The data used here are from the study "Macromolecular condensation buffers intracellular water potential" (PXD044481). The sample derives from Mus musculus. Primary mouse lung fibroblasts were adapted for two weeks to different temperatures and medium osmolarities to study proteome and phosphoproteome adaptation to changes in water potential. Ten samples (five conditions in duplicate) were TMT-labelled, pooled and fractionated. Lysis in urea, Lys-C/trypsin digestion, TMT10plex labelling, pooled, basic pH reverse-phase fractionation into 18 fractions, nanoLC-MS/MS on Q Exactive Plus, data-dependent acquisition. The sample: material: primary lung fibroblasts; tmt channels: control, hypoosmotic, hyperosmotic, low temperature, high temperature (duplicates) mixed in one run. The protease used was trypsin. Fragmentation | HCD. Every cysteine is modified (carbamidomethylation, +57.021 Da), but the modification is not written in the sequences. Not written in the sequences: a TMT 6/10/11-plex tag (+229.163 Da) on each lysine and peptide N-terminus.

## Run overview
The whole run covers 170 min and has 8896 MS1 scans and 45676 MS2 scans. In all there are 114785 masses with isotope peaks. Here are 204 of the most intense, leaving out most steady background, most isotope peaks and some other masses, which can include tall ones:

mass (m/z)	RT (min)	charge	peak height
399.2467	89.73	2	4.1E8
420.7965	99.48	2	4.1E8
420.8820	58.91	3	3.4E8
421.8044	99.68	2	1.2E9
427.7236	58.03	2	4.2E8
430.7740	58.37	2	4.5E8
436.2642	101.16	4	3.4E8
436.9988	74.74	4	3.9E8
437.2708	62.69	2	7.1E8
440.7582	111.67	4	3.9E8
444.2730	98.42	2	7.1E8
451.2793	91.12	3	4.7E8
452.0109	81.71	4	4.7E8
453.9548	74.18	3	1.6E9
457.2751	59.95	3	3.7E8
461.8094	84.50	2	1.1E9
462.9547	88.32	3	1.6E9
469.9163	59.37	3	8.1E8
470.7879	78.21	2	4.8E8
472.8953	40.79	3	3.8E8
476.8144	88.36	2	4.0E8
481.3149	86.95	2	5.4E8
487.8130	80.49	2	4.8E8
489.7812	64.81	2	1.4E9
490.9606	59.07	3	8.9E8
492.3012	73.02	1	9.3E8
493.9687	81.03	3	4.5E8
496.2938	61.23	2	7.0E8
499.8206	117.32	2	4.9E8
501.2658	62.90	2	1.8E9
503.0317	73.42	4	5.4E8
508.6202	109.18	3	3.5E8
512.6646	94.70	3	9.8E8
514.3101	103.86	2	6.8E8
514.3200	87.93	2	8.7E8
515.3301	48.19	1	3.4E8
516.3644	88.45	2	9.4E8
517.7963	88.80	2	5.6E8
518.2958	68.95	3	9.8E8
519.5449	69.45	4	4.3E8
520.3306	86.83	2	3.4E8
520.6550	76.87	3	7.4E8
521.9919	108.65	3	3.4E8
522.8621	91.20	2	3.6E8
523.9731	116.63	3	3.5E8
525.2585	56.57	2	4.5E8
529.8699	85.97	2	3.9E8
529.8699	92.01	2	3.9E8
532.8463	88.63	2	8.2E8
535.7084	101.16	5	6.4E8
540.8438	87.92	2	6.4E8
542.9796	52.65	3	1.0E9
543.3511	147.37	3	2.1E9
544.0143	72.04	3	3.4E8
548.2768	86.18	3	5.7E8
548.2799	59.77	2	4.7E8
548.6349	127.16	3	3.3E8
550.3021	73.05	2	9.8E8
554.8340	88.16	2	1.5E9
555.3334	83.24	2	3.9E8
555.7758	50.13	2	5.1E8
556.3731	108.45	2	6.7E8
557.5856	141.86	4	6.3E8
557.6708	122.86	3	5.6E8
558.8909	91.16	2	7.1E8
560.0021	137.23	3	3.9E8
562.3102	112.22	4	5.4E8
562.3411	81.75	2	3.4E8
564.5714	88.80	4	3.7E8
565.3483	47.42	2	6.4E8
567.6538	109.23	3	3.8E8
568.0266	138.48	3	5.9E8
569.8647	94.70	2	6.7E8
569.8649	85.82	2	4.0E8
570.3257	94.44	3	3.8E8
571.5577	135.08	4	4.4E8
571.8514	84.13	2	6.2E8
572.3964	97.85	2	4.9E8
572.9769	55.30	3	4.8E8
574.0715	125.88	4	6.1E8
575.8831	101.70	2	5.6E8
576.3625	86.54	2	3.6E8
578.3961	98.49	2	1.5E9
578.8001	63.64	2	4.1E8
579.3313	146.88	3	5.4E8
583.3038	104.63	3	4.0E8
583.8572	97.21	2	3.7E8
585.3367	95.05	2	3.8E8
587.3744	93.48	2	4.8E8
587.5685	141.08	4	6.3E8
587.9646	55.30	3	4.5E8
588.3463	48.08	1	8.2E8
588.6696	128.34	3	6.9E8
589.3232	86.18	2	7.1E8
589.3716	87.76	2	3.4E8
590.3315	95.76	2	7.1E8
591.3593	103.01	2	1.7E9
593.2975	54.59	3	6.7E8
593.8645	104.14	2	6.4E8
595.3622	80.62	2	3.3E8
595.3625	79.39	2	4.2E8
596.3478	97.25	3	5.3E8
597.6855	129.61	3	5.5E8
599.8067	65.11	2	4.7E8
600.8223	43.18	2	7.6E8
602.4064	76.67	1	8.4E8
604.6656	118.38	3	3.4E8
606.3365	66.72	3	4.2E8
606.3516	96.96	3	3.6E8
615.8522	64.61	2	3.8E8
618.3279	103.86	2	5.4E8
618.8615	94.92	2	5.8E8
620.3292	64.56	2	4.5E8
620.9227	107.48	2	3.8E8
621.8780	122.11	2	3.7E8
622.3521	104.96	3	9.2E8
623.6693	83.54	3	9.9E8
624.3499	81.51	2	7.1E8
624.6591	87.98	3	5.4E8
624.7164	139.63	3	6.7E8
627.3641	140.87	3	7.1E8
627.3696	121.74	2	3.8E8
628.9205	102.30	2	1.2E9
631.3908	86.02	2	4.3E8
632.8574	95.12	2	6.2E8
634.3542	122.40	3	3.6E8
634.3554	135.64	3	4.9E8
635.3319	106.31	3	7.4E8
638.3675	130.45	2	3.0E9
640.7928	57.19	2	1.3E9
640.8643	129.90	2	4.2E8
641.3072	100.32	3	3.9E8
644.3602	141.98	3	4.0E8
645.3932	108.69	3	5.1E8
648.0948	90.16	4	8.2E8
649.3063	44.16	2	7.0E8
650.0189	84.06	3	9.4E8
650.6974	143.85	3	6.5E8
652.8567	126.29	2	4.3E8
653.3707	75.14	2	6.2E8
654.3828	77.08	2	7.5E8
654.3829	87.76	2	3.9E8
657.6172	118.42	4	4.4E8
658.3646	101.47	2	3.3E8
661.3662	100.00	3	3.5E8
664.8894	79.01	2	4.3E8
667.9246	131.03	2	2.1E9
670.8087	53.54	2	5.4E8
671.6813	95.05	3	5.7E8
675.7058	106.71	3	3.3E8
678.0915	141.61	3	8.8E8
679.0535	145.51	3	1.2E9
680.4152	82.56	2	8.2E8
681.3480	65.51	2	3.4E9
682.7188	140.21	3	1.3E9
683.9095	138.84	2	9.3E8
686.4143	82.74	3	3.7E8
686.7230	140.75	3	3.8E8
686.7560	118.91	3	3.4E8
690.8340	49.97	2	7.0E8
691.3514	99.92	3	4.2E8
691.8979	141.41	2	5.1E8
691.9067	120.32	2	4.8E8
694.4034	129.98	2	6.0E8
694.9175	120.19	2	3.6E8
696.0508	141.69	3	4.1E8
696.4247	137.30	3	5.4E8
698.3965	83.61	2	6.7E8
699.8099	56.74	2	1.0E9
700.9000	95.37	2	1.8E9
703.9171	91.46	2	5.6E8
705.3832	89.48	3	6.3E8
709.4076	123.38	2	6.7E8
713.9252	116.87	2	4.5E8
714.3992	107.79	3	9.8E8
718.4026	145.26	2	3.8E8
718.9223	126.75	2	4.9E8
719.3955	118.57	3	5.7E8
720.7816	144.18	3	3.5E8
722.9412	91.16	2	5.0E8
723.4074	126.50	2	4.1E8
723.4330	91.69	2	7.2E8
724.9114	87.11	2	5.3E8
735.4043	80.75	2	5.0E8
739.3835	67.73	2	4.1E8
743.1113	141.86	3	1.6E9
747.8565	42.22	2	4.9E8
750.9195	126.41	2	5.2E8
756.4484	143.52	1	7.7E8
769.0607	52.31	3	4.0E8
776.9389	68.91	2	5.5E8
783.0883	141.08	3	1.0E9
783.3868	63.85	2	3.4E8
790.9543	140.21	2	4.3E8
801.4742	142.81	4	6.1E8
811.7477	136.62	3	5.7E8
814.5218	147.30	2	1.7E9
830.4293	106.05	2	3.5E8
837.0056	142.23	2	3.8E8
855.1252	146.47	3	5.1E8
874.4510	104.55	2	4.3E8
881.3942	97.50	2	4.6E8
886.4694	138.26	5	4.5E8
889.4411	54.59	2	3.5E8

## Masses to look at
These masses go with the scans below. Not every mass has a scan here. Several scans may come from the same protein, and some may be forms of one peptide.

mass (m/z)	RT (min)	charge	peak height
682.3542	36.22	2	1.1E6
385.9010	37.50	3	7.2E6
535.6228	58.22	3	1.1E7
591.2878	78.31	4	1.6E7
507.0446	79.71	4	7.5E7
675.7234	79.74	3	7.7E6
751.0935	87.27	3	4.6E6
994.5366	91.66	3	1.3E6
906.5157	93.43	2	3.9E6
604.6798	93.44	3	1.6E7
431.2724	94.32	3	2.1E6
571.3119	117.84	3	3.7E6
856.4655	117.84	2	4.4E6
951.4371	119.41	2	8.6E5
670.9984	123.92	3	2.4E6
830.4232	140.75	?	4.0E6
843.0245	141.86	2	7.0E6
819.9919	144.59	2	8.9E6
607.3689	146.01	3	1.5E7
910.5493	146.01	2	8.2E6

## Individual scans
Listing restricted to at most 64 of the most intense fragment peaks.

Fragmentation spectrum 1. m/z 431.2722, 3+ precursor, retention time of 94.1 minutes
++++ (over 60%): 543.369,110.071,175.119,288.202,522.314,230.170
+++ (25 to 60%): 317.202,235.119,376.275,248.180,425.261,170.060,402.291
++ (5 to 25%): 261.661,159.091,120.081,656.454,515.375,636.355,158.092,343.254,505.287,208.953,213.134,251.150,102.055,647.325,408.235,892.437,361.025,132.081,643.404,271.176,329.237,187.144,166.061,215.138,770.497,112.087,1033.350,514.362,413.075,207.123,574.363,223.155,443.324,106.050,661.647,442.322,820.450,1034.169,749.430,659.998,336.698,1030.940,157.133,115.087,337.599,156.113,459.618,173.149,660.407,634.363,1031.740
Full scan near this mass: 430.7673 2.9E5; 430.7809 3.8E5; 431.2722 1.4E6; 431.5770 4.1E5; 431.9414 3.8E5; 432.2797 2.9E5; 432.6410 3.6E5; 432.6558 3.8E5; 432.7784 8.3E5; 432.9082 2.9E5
Possible identities:
1. SLLLNPHLR, 99%
From: Zinc finger HIT domain-containing protein 3 (Znhit3, Q9CQK1)
Annotated peaks:
- 110.071: H immonium
- 112.087: R-NH3 immonium
- 158.092: y1-NH3
- 175.119: y1
- 207.123: int(PH-CO)
- 213.134: y3++
- 223.155: int(HL-CO)
- 230.170: whole tag
- 235.119: int(PH)
- 251.150: int(HL)
- 261.661: y4++
- 271.176: y2-NH3
- 288.202: y2
- 317.202: b1
- 402.291: a2
- 408.235: y3-NH3
- 425.261: y3
- 505.287: y4-NH3
- 515.375: a3
- 522.314: y4
- 543.369: b3
- 636.355: y5
- 656.454: b4
- 770.497: b5

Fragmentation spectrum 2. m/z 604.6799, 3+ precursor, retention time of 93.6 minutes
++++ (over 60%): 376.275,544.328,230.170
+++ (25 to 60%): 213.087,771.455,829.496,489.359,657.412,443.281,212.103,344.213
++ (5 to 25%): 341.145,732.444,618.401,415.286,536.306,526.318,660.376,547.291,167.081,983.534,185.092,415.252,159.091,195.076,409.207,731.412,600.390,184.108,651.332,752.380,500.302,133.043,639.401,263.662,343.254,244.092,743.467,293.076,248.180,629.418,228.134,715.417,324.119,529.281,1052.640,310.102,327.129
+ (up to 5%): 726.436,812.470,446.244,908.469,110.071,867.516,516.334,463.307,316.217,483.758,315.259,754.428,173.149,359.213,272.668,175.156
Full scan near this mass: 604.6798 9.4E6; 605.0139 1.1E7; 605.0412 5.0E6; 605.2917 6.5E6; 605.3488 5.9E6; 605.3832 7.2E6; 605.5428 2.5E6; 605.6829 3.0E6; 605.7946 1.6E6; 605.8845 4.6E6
Possible identities:
1. NVTLNPDPNEIK, 99%
From: Isopentenyl-diphosphate Delta-isomerase 1 (Idi1, P58044)
Annotated peaks:
- 184.108: int(NP-CO)
- 185.092: int(PD-CO)
- 212.103: int(NP)
- 213.087: int(PD)
- 228.134: int(LN)
- 230.170: whole tag
- 244.092: int(NE)
- 316.217: a1
- 327.129: int(NPD)
- 341.145: int(PNE)
- 344.213: b1
- 376.275: y1
- 415.252: y5++
- 415.286: a2
- 443.281: b2
- 489.359: y2
- 516.334: a3
- 526.318: b3-H2O
- 544.328: b3
- 600.390: y3-H2O
- 618.401: y3
- 629.418: a4
- 639.401: b4-H2O
- 657.412: b4
- 715.417: y4-NH3
- 732.444: y4
- 754.428: b5-NH3
- 771.455: b5
- 812.470: y5-NH3
- 829.496: y5
- 983.534: b7

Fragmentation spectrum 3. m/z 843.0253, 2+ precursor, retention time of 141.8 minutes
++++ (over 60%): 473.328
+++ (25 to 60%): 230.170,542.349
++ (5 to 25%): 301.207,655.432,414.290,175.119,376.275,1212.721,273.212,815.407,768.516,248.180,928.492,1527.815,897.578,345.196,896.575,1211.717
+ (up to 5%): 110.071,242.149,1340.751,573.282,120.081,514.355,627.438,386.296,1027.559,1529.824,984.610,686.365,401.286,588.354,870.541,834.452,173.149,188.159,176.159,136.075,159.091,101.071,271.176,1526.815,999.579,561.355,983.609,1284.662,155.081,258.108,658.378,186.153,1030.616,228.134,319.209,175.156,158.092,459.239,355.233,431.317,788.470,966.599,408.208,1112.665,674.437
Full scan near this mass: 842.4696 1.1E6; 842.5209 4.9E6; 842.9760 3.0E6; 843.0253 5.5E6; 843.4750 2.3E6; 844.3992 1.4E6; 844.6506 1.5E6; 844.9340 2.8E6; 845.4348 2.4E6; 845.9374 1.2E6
Possible identities:
1. ALQILQSIDPK via the M+1 peak, 90%
Annotated peaks:
- 101.071: Q immonium
- 230.170: whole tag
- 242.149: int(LQ)
- 273.212: a1
- 301.207: b1
- 355.233: int(LQI)
- 376.275: y1
- 386.296: a2
- 414.290: b2
- 473.328: y2
- 514.355: a3
- 542.349: b3
- 588.354: y3
- 627.438: a4
- 655.432: b4
- 768.516: b5
- 788.470: y5
- 896.575: b6
- 897.578: b6 isotope
- 983.609: b7
- 984.610: b7 isotope
- 1211.717: b9
- 1212.721: b9 isotope

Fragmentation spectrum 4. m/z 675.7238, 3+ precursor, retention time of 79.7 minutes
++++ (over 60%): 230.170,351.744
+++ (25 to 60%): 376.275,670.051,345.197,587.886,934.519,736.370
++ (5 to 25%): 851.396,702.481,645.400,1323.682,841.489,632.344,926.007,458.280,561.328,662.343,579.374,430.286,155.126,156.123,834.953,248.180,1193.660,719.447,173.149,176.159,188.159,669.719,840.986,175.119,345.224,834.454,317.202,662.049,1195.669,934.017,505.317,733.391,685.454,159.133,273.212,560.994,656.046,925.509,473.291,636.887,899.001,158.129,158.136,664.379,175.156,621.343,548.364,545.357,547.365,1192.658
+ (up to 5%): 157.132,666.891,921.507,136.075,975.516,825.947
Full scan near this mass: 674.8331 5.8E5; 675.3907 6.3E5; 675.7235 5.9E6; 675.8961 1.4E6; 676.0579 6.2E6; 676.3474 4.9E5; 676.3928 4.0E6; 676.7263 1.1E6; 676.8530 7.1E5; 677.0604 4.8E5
Possible identities:
1. DLYDDKDGLRK, 99%
From: Splicing factor 3A subunit 3 (Sf3a3, Q9D554)
Annotated peaks:
- 136.075: Y immonium
- 230.170: whole tag
- 317.202: a1
- 345.197: b1
- 351.744: y4++
- 376.275: y1
- 430.286: a2
- 458.280: b2
- 473.291: int(DK)
- 560.994: y10+++
- 561.328: y10+++ isotope
- 579.374: y6-NH3++
- 587.886: y6++
- 621.343: b3
- 636.887: y7-NH3++
- 645.400: y7++
- 662.343: b7++
- 669.719: p-H2O+++
- 670.051: p-NH3+++
- 685.454: y4-NH3
- 702.481: y4
- 736.370: b4
- 840.986: y10++
- 841.489: y10++ isotope
- 851.396: b5
- 1323.682: b7

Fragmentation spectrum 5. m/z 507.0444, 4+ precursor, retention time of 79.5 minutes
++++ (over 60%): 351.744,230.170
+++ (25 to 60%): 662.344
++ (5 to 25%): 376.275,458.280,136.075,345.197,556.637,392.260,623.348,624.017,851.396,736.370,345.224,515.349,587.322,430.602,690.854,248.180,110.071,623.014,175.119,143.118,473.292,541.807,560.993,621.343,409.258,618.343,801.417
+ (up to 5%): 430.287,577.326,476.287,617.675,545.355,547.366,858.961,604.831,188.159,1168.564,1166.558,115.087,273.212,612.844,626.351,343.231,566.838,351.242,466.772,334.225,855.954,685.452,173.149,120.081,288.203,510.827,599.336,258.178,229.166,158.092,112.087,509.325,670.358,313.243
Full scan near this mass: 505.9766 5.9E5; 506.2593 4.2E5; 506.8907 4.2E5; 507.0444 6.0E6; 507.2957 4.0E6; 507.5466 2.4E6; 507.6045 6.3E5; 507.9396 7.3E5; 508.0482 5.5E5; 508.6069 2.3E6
Same neutral mass as scan 4, at another charge and at about the same time. Recurring here: scan 4's b2, b3, b4, b5, b7++, y1, y4++ and y10+++.
Possible identities:
1. DLYDDKDGLRK, 99%
From: Splicing factor 3A subunit 3 (Sf3a3, Q9D554)
Annotated peaks:
- 112.087: R-NH3 immonium
- 136.075: Y immonium
- 230.170: whole tag
- 258.178: y2-NH3++
- 343.231: y4-NH3++
- 345.197: b1
- 351.744: y4++
- 376.275: y1
- 392.260: y6+++
- 409.258: y5++
- 430.287: a2
- 430.602: y7+++
- 458.280: b2
- 473.292: int(DK)
- 515.349: y2-NH3
- 560.993: y10+++
- 604.831: b6++
- 621.343: b3
- 662.344: b7++
- 685.452: y4-NH3
- 690.854: b8++
- 736.370: b4
- 851.396: b5

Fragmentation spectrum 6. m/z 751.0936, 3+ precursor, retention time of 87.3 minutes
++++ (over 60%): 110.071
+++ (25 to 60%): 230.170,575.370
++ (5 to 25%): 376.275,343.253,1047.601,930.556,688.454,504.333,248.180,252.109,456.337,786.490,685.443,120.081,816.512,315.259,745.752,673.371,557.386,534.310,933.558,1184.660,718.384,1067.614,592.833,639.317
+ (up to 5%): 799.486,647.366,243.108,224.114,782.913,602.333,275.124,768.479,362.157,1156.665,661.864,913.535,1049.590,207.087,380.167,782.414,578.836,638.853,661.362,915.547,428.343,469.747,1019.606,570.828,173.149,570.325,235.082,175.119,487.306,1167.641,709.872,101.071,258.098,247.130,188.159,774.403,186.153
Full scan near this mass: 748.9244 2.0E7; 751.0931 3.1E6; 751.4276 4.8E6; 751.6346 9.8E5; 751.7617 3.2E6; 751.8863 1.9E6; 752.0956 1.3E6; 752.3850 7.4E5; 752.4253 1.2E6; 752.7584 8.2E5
Possible identities:
1. LITQTFNHHNQLAQK, 99%
From: Nuclear migration protein nudC (Nudc, O35685)
Annotated peaks:
- 101.071: Q immonium
- 110.071: H immonium
- 120.081: F immonium
- 224.114: int(NH-CO)
- 230.170: whole tag
- 243.108: int(NQ)
- 247.130: int(HH-CO)
- 252.109: int(NH)
- 275.124: int(HH)
- 315.259: a1
- 343.253: b1
- 376.275: y1
- 380.167: int(HNQ)
- 428.343: a2
- 456.337: b2
- 487.306: y2-NH3
- 504.333: y2
- 534.310: y7++
- 557.386: b3
- 575.370: y3
- 592.833: b8++
- 661.362: b9++
- 661.864: b9++ isotope
- 685.443: b4
- 688.454: y4
- 709.872: b10-NH3++
- 718.384: b10++
- 768.479: b5-H2O
- 782.414: b11++
- 782.913: b11++ isotope
- 786.490: b5
- 799.486: y5-NH3
- 816.512: y5
- 913.535: y6-NH3
- 915.547: b6-H2O
- 930.556: y6
- 933.558: b6
- 1019.606: a7
- 1047.601: b7
- 1067.614: y7
- 1156.665: a8
- 1167.641: b8-NH3
- 1184.660: b8

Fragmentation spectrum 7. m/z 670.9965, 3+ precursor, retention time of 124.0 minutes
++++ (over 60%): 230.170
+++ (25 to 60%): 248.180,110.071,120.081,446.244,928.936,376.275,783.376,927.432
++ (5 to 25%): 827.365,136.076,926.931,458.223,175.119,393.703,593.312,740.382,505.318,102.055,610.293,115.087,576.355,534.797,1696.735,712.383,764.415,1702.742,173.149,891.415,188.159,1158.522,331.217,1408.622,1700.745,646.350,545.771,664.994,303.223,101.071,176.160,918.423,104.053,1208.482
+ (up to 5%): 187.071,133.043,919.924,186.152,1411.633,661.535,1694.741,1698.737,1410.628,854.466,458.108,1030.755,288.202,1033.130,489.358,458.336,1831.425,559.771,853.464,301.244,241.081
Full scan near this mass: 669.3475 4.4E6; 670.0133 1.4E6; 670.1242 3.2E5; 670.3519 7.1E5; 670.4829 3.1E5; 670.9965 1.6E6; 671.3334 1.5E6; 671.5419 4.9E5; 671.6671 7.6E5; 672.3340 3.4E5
Possible identities:
1. TDFFIGGEEGMAEK plus a sodium ion in place of a proton (+21.982 Da), site not determined, 90%
From: Nuclear migration protein nudC (Nudc, O35685)
Annotated peaks:
- 102.055: E immonium
- 104.053: M immonium
- 120.081: F immonium
- 230.170: whole tag
- 303.223: a1
- 331.217: b1
- 376.275: y1
- 446.244: b2
- 458.223: y6++
- 505.318: y2
- 576.355: y3
- 593.312: b3
- 664.994: p-H2O+++
- 712.383: a4
- 740.382: b4
- 764.415: y5
- 783.376: y12++
- 853.464: b5
- 854.466: b5 isotope
- 1158.522: y9

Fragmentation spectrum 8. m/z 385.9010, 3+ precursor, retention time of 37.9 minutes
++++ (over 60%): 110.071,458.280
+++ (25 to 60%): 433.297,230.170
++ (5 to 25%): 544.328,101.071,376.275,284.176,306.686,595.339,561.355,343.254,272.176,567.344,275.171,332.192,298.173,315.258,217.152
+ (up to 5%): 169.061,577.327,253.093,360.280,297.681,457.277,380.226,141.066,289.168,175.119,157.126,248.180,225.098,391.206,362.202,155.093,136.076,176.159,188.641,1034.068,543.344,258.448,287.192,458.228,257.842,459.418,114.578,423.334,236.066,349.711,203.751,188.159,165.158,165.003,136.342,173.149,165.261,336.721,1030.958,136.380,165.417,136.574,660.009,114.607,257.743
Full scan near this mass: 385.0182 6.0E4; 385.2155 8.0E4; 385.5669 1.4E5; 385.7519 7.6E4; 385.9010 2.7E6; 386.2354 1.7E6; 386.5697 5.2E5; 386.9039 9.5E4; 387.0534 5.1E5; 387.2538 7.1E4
Possible identities: no peptide assigned

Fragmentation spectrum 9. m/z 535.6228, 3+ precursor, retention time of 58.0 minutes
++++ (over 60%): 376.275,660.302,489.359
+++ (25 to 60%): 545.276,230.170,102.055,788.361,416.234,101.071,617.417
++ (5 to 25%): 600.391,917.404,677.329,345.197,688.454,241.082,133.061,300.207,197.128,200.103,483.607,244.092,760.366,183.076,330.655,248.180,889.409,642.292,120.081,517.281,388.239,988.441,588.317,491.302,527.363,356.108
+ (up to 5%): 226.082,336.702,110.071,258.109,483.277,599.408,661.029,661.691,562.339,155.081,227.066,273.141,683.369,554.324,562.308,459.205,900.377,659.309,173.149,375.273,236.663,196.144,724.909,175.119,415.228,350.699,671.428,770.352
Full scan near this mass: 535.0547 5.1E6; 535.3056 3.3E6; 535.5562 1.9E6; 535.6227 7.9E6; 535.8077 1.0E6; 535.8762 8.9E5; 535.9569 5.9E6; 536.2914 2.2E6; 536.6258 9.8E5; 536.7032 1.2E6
Possible identities:
1. DAEDQEAQLK, 99%
From: Nuclear migration protein nudC (Nudc, O35685)
Annotated peaks:
- 101.071: Q immonium
- 102.055: E immonium
- 200.103: int(AQ)
- 230.170: whole tag
- 244.092: int(DQ)
- 258.109: int(QE)
- 345.197: b1
- 376.275: y1
- 388.239: a2
- 416.234: b2
- 489.359: y2
- 517.281: a3
- 545.276: b3
- 599.408: y3-H2O
- 600.391: y3-NH3
- 617.417: y3
- 642.292: b4-H2O
- 660.302: b4
- 671.428: y4-NH3
- 688.454: y4
- 760.366: a5
- 770.352: b5-H2O
- 788.361: b5
- 889.409: a6
- 900.377: b6-NH3
- 917.404: b6
- 988.441: b7

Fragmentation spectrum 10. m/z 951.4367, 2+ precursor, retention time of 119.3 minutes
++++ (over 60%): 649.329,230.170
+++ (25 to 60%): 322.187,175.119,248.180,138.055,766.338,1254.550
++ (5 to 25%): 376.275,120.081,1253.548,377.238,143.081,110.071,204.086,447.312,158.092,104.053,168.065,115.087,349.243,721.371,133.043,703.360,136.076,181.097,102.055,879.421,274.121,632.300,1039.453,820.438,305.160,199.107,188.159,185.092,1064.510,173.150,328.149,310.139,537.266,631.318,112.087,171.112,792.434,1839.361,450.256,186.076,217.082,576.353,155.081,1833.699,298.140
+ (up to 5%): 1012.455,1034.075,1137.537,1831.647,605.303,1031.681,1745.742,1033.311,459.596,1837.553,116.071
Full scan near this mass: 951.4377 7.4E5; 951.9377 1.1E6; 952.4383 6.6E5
Possible identities:
1. FCNDLCVDPTEFR, 99%
From: DCN1-like protein 3 (Dcun1d3, Q8K0V2)
Annotated peaks:
- 102.055: E immonium
- 112.087: R-NH3 immonium
- 120.081: F immonium
- 133.043: C(cam) immonium
- 158.092: y1-NH3
- 175.119: y1
- 230.170: whole tag
- 305.160: y2-NH3
- 310.139: int(PTE-H2O)
- 322.187: y2
- 328.149: int(PTE)
- 349.243: a1
- 377.238: b1
- 537.266: b2
- 631.318: y5-H2O
- 632.300: y5-NH3
- 649.329: y5
- 766.338: b4
- 879.421: b5
- 1039.453: b6
- 1253.548: b8

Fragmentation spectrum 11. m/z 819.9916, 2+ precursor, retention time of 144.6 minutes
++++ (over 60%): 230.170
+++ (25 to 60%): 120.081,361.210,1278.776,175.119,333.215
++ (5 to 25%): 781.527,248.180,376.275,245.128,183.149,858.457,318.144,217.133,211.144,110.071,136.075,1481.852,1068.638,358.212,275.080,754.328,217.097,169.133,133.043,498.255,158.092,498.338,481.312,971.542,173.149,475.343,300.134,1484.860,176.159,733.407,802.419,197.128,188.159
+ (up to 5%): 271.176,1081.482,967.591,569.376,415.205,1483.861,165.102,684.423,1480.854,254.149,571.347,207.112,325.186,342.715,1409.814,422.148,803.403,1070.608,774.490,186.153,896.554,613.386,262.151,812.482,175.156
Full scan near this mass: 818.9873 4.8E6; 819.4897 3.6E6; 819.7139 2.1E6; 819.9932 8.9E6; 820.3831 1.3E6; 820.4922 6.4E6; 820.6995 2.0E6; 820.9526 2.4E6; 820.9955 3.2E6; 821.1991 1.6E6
Possible identities:
1. MPITADLVAPILR, 99%
From: Dual E2 ubiquitin-conjugating enzyme/E3 ubiquitin-protein ligase BIRC6 (Birc6, O88738)
Annotated peaks:
- 158.092: y1-NH3
- 175.119: y1
- 230.170: whole tag
- 271.176: y2-NH3
- 333.215: a1
- 361.210: b1
- 481.312: y4-NH3
- 498.255: int(PITAD)
- 498.338: y4
- 569.376: y5
- 571.347: b3
- 781.527: y7
- 858.457: b6
- 896.554: y8
- 967.591: y9
- 971.542: b7
- 1068.638: y10
- 1070.608: b8
- 1278.776: y12

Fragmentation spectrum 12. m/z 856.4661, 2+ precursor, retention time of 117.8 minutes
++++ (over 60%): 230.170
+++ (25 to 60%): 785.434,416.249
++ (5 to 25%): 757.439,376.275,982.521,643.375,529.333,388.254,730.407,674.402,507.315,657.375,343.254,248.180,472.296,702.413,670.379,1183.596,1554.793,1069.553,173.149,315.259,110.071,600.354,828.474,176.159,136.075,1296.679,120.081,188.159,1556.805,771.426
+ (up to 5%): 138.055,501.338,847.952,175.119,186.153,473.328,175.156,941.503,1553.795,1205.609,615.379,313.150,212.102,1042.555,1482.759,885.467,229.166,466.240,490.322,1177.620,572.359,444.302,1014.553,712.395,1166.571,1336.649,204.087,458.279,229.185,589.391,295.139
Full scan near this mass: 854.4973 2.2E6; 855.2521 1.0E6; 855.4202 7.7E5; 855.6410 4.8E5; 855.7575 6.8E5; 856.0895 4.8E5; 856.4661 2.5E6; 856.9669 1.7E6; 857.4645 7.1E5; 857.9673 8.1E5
Possible identities:
1. WLNSPNTYMK, 99%
From: Gamma-adducin (Add3, Q9QYB5)
Annotated peaks:
- 136.075: Y immonium
- 230.170: whole tag
- 295.139: int(PNT-H2O)
- 313.150: int(PNT)
- 376.275: y1
- 388.254: a1
- 416.249: b1
- 501.338: a2
- 507.315: y2
- 529.333: b2
- 615.379: a3
- 643.375: b3
- 670.379: y3
- 702.413: a4
- 712.395: b4-H2O
- 730.407: b4
- 771.426: y4
- 847.952: p-NH3++
- 885.467: y5
- 941.503: b6
- 982.521: y6
- 1014.553: a7
- 1042.555: b7
- 1069.553: y7
- 1166.571: y8-NH3
- 1177.620: a8
- 1183.596: y8
- 1205.609: b8
- 1296.679: y9
- 1336.649: b9

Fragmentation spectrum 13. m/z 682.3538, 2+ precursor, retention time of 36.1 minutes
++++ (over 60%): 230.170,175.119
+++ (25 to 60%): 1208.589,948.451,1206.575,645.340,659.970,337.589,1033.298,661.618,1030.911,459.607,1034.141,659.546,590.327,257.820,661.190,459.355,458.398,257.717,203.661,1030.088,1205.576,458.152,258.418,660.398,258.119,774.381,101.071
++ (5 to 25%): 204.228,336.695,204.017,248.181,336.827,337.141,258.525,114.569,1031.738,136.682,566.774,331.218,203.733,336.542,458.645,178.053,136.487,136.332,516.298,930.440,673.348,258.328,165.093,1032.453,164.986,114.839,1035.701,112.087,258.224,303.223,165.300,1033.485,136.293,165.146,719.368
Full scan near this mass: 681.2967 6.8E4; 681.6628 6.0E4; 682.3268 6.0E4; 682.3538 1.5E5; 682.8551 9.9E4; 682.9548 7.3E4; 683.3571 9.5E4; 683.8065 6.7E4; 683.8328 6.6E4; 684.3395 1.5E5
Possible identities:
1. TNAEESSLQR, 99%
From: DCN1-like protein 3 (Dcun1d3, Q8K0V2)
Annotated peaks:
- 101.071: Q immonium
- 112.087: R-NH3 immonium
- 175.119: y1
- 230.170: whole tag
- 303.223: a1
- 331.218: b1
- 516.298: b3
- 590.327: y5
- 645.340: b4
- 673.348: p-H2O++
- 719.368: y6
- 774.381: b5
- 930.440: b7-H2O
- 948.451: b7
- 1033.485: y9

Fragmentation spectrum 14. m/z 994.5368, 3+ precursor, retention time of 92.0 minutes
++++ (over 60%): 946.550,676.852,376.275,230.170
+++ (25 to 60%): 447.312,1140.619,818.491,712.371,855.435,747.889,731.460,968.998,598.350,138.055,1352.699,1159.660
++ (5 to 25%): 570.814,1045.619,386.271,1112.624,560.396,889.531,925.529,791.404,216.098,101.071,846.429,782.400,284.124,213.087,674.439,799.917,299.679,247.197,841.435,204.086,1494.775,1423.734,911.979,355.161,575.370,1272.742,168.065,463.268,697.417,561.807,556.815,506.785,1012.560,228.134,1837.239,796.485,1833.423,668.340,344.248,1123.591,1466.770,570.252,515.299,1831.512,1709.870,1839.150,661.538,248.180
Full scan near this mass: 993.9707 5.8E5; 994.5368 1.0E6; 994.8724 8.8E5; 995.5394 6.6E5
Possible identities:
1. RPDVVESQPDAASQLNVGASGNLAK, 99%
From: Methionine adenosyltransferase 2 subunit beta (Mat2b, Q99LB6)
Annotated peaks:
- 101.071: Q immonium
- 213.087: int(PD)
- 216.098: int(SQ)
- 228.134: int(LN)
- 230.170: whole tag
- 284.124: int(PDA)
- 299.679: b3++
- 355.161: int(PDAA)
- 376.275: y1
- 386.271: b1
- 447.312: y2
- 463.268: b6++
- 506.785: b7++
- 560.396: y3
- 561.807: b8-H2O++
- 570.252: int(PDAASQ)
- 570.814: b8++
- 598.350: b3
- 668.340: b10-NH3++
- 674.439: y4
- 676.852: b10++
- 697.417: b4
- 712.371: b11++
- 731.460: y5
- 747.889: b12++
- 782.400: b13-H2O++
- 791.404: b13++
- 796.485: b5
- 818.491: y6
- 846.429: b14-H2O++
- 855.435: b14++
- 889.531: y7
- 911.979: b15++
- 925.529: b6
- 946.550: y8
- 968.998: b16++
- 1012.560: b7
- 1045.619: y9
- 1112.624: a8
- 1123.591: b8-NH3
- 1140.619: b8
- 1159.660: y10
- 1272.742: y11
- 1352.699: b10
- 1423.734: b11
- 1466.770: a12
- 1494.775: b12
- 1709.870: b14

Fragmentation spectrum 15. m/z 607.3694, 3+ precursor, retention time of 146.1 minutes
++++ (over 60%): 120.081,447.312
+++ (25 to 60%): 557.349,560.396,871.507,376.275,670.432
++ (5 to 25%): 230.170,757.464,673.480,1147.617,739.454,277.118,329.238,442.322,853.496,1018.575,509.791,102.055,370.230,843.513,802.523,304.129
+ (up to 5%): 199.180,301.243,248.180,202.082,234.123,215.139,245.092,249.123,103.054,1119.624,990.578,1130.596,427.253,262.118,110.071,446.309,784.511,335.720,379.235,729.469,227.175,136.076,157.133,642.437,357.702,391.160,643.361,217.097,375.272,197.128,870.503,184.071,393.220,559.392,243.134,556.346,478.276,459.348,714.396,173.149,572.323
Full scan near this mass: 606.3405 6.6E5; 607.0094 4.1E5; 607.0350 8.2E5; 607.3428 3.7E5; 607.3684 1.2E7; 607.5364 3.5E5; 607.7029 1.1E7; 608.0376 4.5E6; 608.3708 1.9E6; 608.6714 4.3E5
Possible identities:
1. VLDLSNFEILAK, 99%
From: Dual E2 ubiquitin-conjugating enzyme/E3 ubiquitin-protein ligase BIRC6 (Birc6, O88738)
Annotated peaks:
- 102.055: E immonium
- 120.081: F immonium
- 184.071: int(SN-H2O)
- 199.180: int(IL-CO)
- 202.082: int(SN)
- 215.139: int(EI-CO)
- 227.175: int(IL)
- 230.170: whole tag
- 234.123: int(NF-CO)
- 243.134: int(EI)
- 249.123: int(FE-CO)
- 262.118: int(NF)
- 277.118: int(FE)
- 301.243: a1
- 329.238: b1
- 376.275: y1
- 391.160: int(NFE)
- 427.253: int(EILA)
- 442.322: b2
- 447.312: y2
- 557.349: b3
- 560.396: y3
- 642.437: a4
- 670.432: b4
- 673.480: y4
- 729.469: a5
- 739.454: b5-H2O
- 757.464: b5
- 784.511: y5-H2O
- 802.523: y5
- 843.513: a6
- 853.496: b6-H2O
- 871.507: b6
- 990.578: a7
- 1018.575: b7
- 1119.624: a8
- 1130.596: b8-NH3
- 1147.617: b8

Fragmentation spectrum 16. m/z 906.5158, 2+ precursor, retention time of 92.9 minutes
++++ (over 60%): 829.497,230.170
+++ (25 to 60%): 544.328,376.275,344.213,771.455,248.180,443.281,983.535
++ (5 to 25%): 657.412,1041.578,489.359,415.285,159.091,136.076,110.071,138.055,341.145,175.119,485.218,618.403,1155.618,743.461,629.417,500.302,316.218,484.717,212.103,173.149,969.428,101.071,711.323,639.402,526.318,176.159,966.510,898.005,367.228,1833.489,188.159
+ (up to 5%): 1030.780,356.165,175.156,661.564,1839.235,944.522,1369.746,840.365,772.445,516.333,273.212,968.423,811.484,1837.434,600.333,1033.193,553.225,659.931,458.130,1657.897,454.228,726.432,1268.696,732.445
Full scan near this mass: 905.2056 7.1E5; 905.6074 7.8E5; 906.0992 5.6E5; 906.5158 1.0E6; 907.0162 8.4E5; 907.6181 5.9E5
Same neutral mass as scan 2, at another charge. Shared peaks include that scan's b4, b5, b7, y1, y2, y3, y4 and y5.
Possible identities:
1. NVTLNPDPNEIK, 99%
From: Isopentenyl-diphosphate Delta-isomerase 1 (Idi1, P58044)
Annotated peaks:
- 212.103: int(NP)
- 230.170: whole tag
- 316.218: a1
- 341.145: int(PNE)
- 344.213: b1
- 376.275: y1
- 415.285: a2
- 443.281: b2
- 454.228: int(PNEI)
- 489.359: y2
- 516.333: a3
- 526.318: b3-H2O
- 544.328: b3
- 553.225: int(PDPNE)
- 618.403: y3
- 629.417: a4
- 639.402: b4-H2O
- 657.412: b4
- 732.445: y4
- 743.461: a5
- 771.455: b5
- 811.484: y5-H2O
- 829.497: y5
- 898.005: p-NH3++
- 944.522: y6
- 966.510: b7-NH3
- 983.535: b7
- 1041.578: y7
- 1155.618: y8
- 1268.696: y9
- 1369.746: y10

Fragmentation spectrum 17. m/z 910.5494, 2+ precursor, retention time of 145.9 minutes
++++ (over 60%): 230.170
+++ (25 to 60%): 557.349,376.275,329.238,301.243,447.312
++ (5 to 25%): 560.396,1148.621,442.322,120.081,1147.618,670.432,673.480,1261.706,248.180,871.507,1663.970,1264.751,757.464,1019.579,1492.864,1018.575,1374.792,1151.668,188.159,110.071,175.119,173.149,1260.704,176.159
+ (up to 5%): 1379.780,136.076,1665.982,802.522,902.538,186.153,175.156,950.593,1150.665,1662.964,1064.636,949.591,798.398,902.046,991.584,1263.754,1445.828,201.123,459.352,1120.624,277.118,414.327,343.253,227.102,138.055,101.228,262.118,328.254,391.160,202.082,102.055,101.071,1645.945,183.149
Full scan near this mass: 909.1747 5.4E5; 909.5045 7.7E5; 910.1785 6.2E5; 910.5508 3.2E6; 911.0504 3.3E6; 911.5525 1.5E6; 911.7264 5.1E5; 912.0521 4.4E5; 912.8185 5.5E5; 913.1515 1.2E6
The same neutral mass as scan 15, at another charge and at about the same time. Recurring here: scan 15's b6, b7, b8, y1, y2, y3, y4 and y5.
Possible identities:
1. VLDLSNFEILAK, 99%
From: Dual E2 ubiquitin-conjugating enzyme/E3 ubiquitin-protein ligase BIRC6 (Birc6, O88738)
Annotated peaks:
- 102.055: E immonium
- 120.081: F immonium
- 201.123: int(LS)
- 202.082: int(SN)
- 230.170: whole tag
- 262.118: int(NF)
- 277.118: int(FE)
- 301.243: a1
- 329.238: b1
- 376.275: y1
- 391.160: int(NFE)
- 414.327: a2
- 442.322: b2
- 447.312: y2
- 557.349: b3
- 560.396: y3
- 670.432: b4
- 673.480: y4
- 757.464: b5
- 802.522: y5
- 871.507: b6
- 949.591: y6
- 950.593: y6 isotope
- 1018.575: b7
- 1019.579: b7 isotope
- 1147.618: b8
- 1150.665: y8
- 1260.704: b9
- 1263.754: y9

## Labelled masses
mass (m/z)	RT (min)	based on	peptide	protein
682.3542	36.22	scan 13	TNAEESSLQR	Dcun1d3
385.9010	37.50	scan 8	unlabelled	-
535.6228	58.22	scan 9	DAEDQEAQLK	Nudc
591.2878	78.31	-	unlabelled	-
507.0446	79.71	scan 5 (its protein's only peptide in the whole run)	DLYDDKDGLRK	Sf3a3 (rests on one peptide)
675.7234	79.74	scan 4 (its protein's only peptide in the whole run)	DLYDDKDGLRK	Sf3a3 (rests on one peptide)
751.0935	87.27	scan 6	LITQTFNHHNQLAQK	Nudc
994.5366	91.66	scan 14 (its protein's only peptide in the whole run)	RPDVVESQPDAASQLNVGASGNLAK	Mat2b (rests on one peptide)
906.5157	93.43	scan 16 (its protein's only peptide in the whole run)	NVTLNPDPNEIK	Idi1 (rests on one peptide)
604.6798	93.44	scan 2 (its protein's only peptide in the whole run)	NVTLNPDPNEIK	Idi1 (rests on one peptide)
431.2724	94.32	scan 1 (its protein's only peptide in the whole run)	SLLLNPHLR	Znhit3 (rests on one peptide)
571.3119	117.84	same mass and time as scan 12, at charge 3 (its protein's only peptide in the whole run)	WLNSPNTYMK	Add3 (rests on one peptide)
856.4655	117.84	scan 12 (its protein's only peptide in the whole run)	WLNSPNTYMK	Add3 (rests on one peptide)
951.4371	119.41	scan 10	FCNDLCVDPTEFR	Dcun1d3
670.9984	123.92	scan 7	TDFFIGGEEGMAEK with a sodium ion in place of a proton (+21.982 Da) (unlocalised)	Nudc
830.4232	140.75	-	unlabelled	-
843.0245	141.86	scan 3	ALQILQSIDPK via the M+1 peak	-
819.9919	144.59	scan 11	MPITADLVAPILR	Birc6
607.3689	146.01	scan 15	VLDLSNFEILAK	Birc6
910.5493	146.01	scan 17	VLDLSNFEILAK	Birc6

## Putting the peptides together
- Scans 6, 7 and 9: 3 peptides of Nuclear migration protein nudC (Nudc, O35685). These scans cover residues 40-68 and 124-133 of its 332 residues.
- Scans 10 and 13: 2 peptides of DCN1-like protein 3 (Dcun1d3, Q8K0V2). These scans cover residues 81-90 and 114-126 of its 304 residues.
- Scans 11, 15 and 17: 2 peptides of Dual E2 ubiquitin-conjugating enzyme/E3 ubiquitin-protein ligase BIRC6 (Birc6, O88738). These scans cover residues 918-929 and 3699-3711 of its 4882 residues.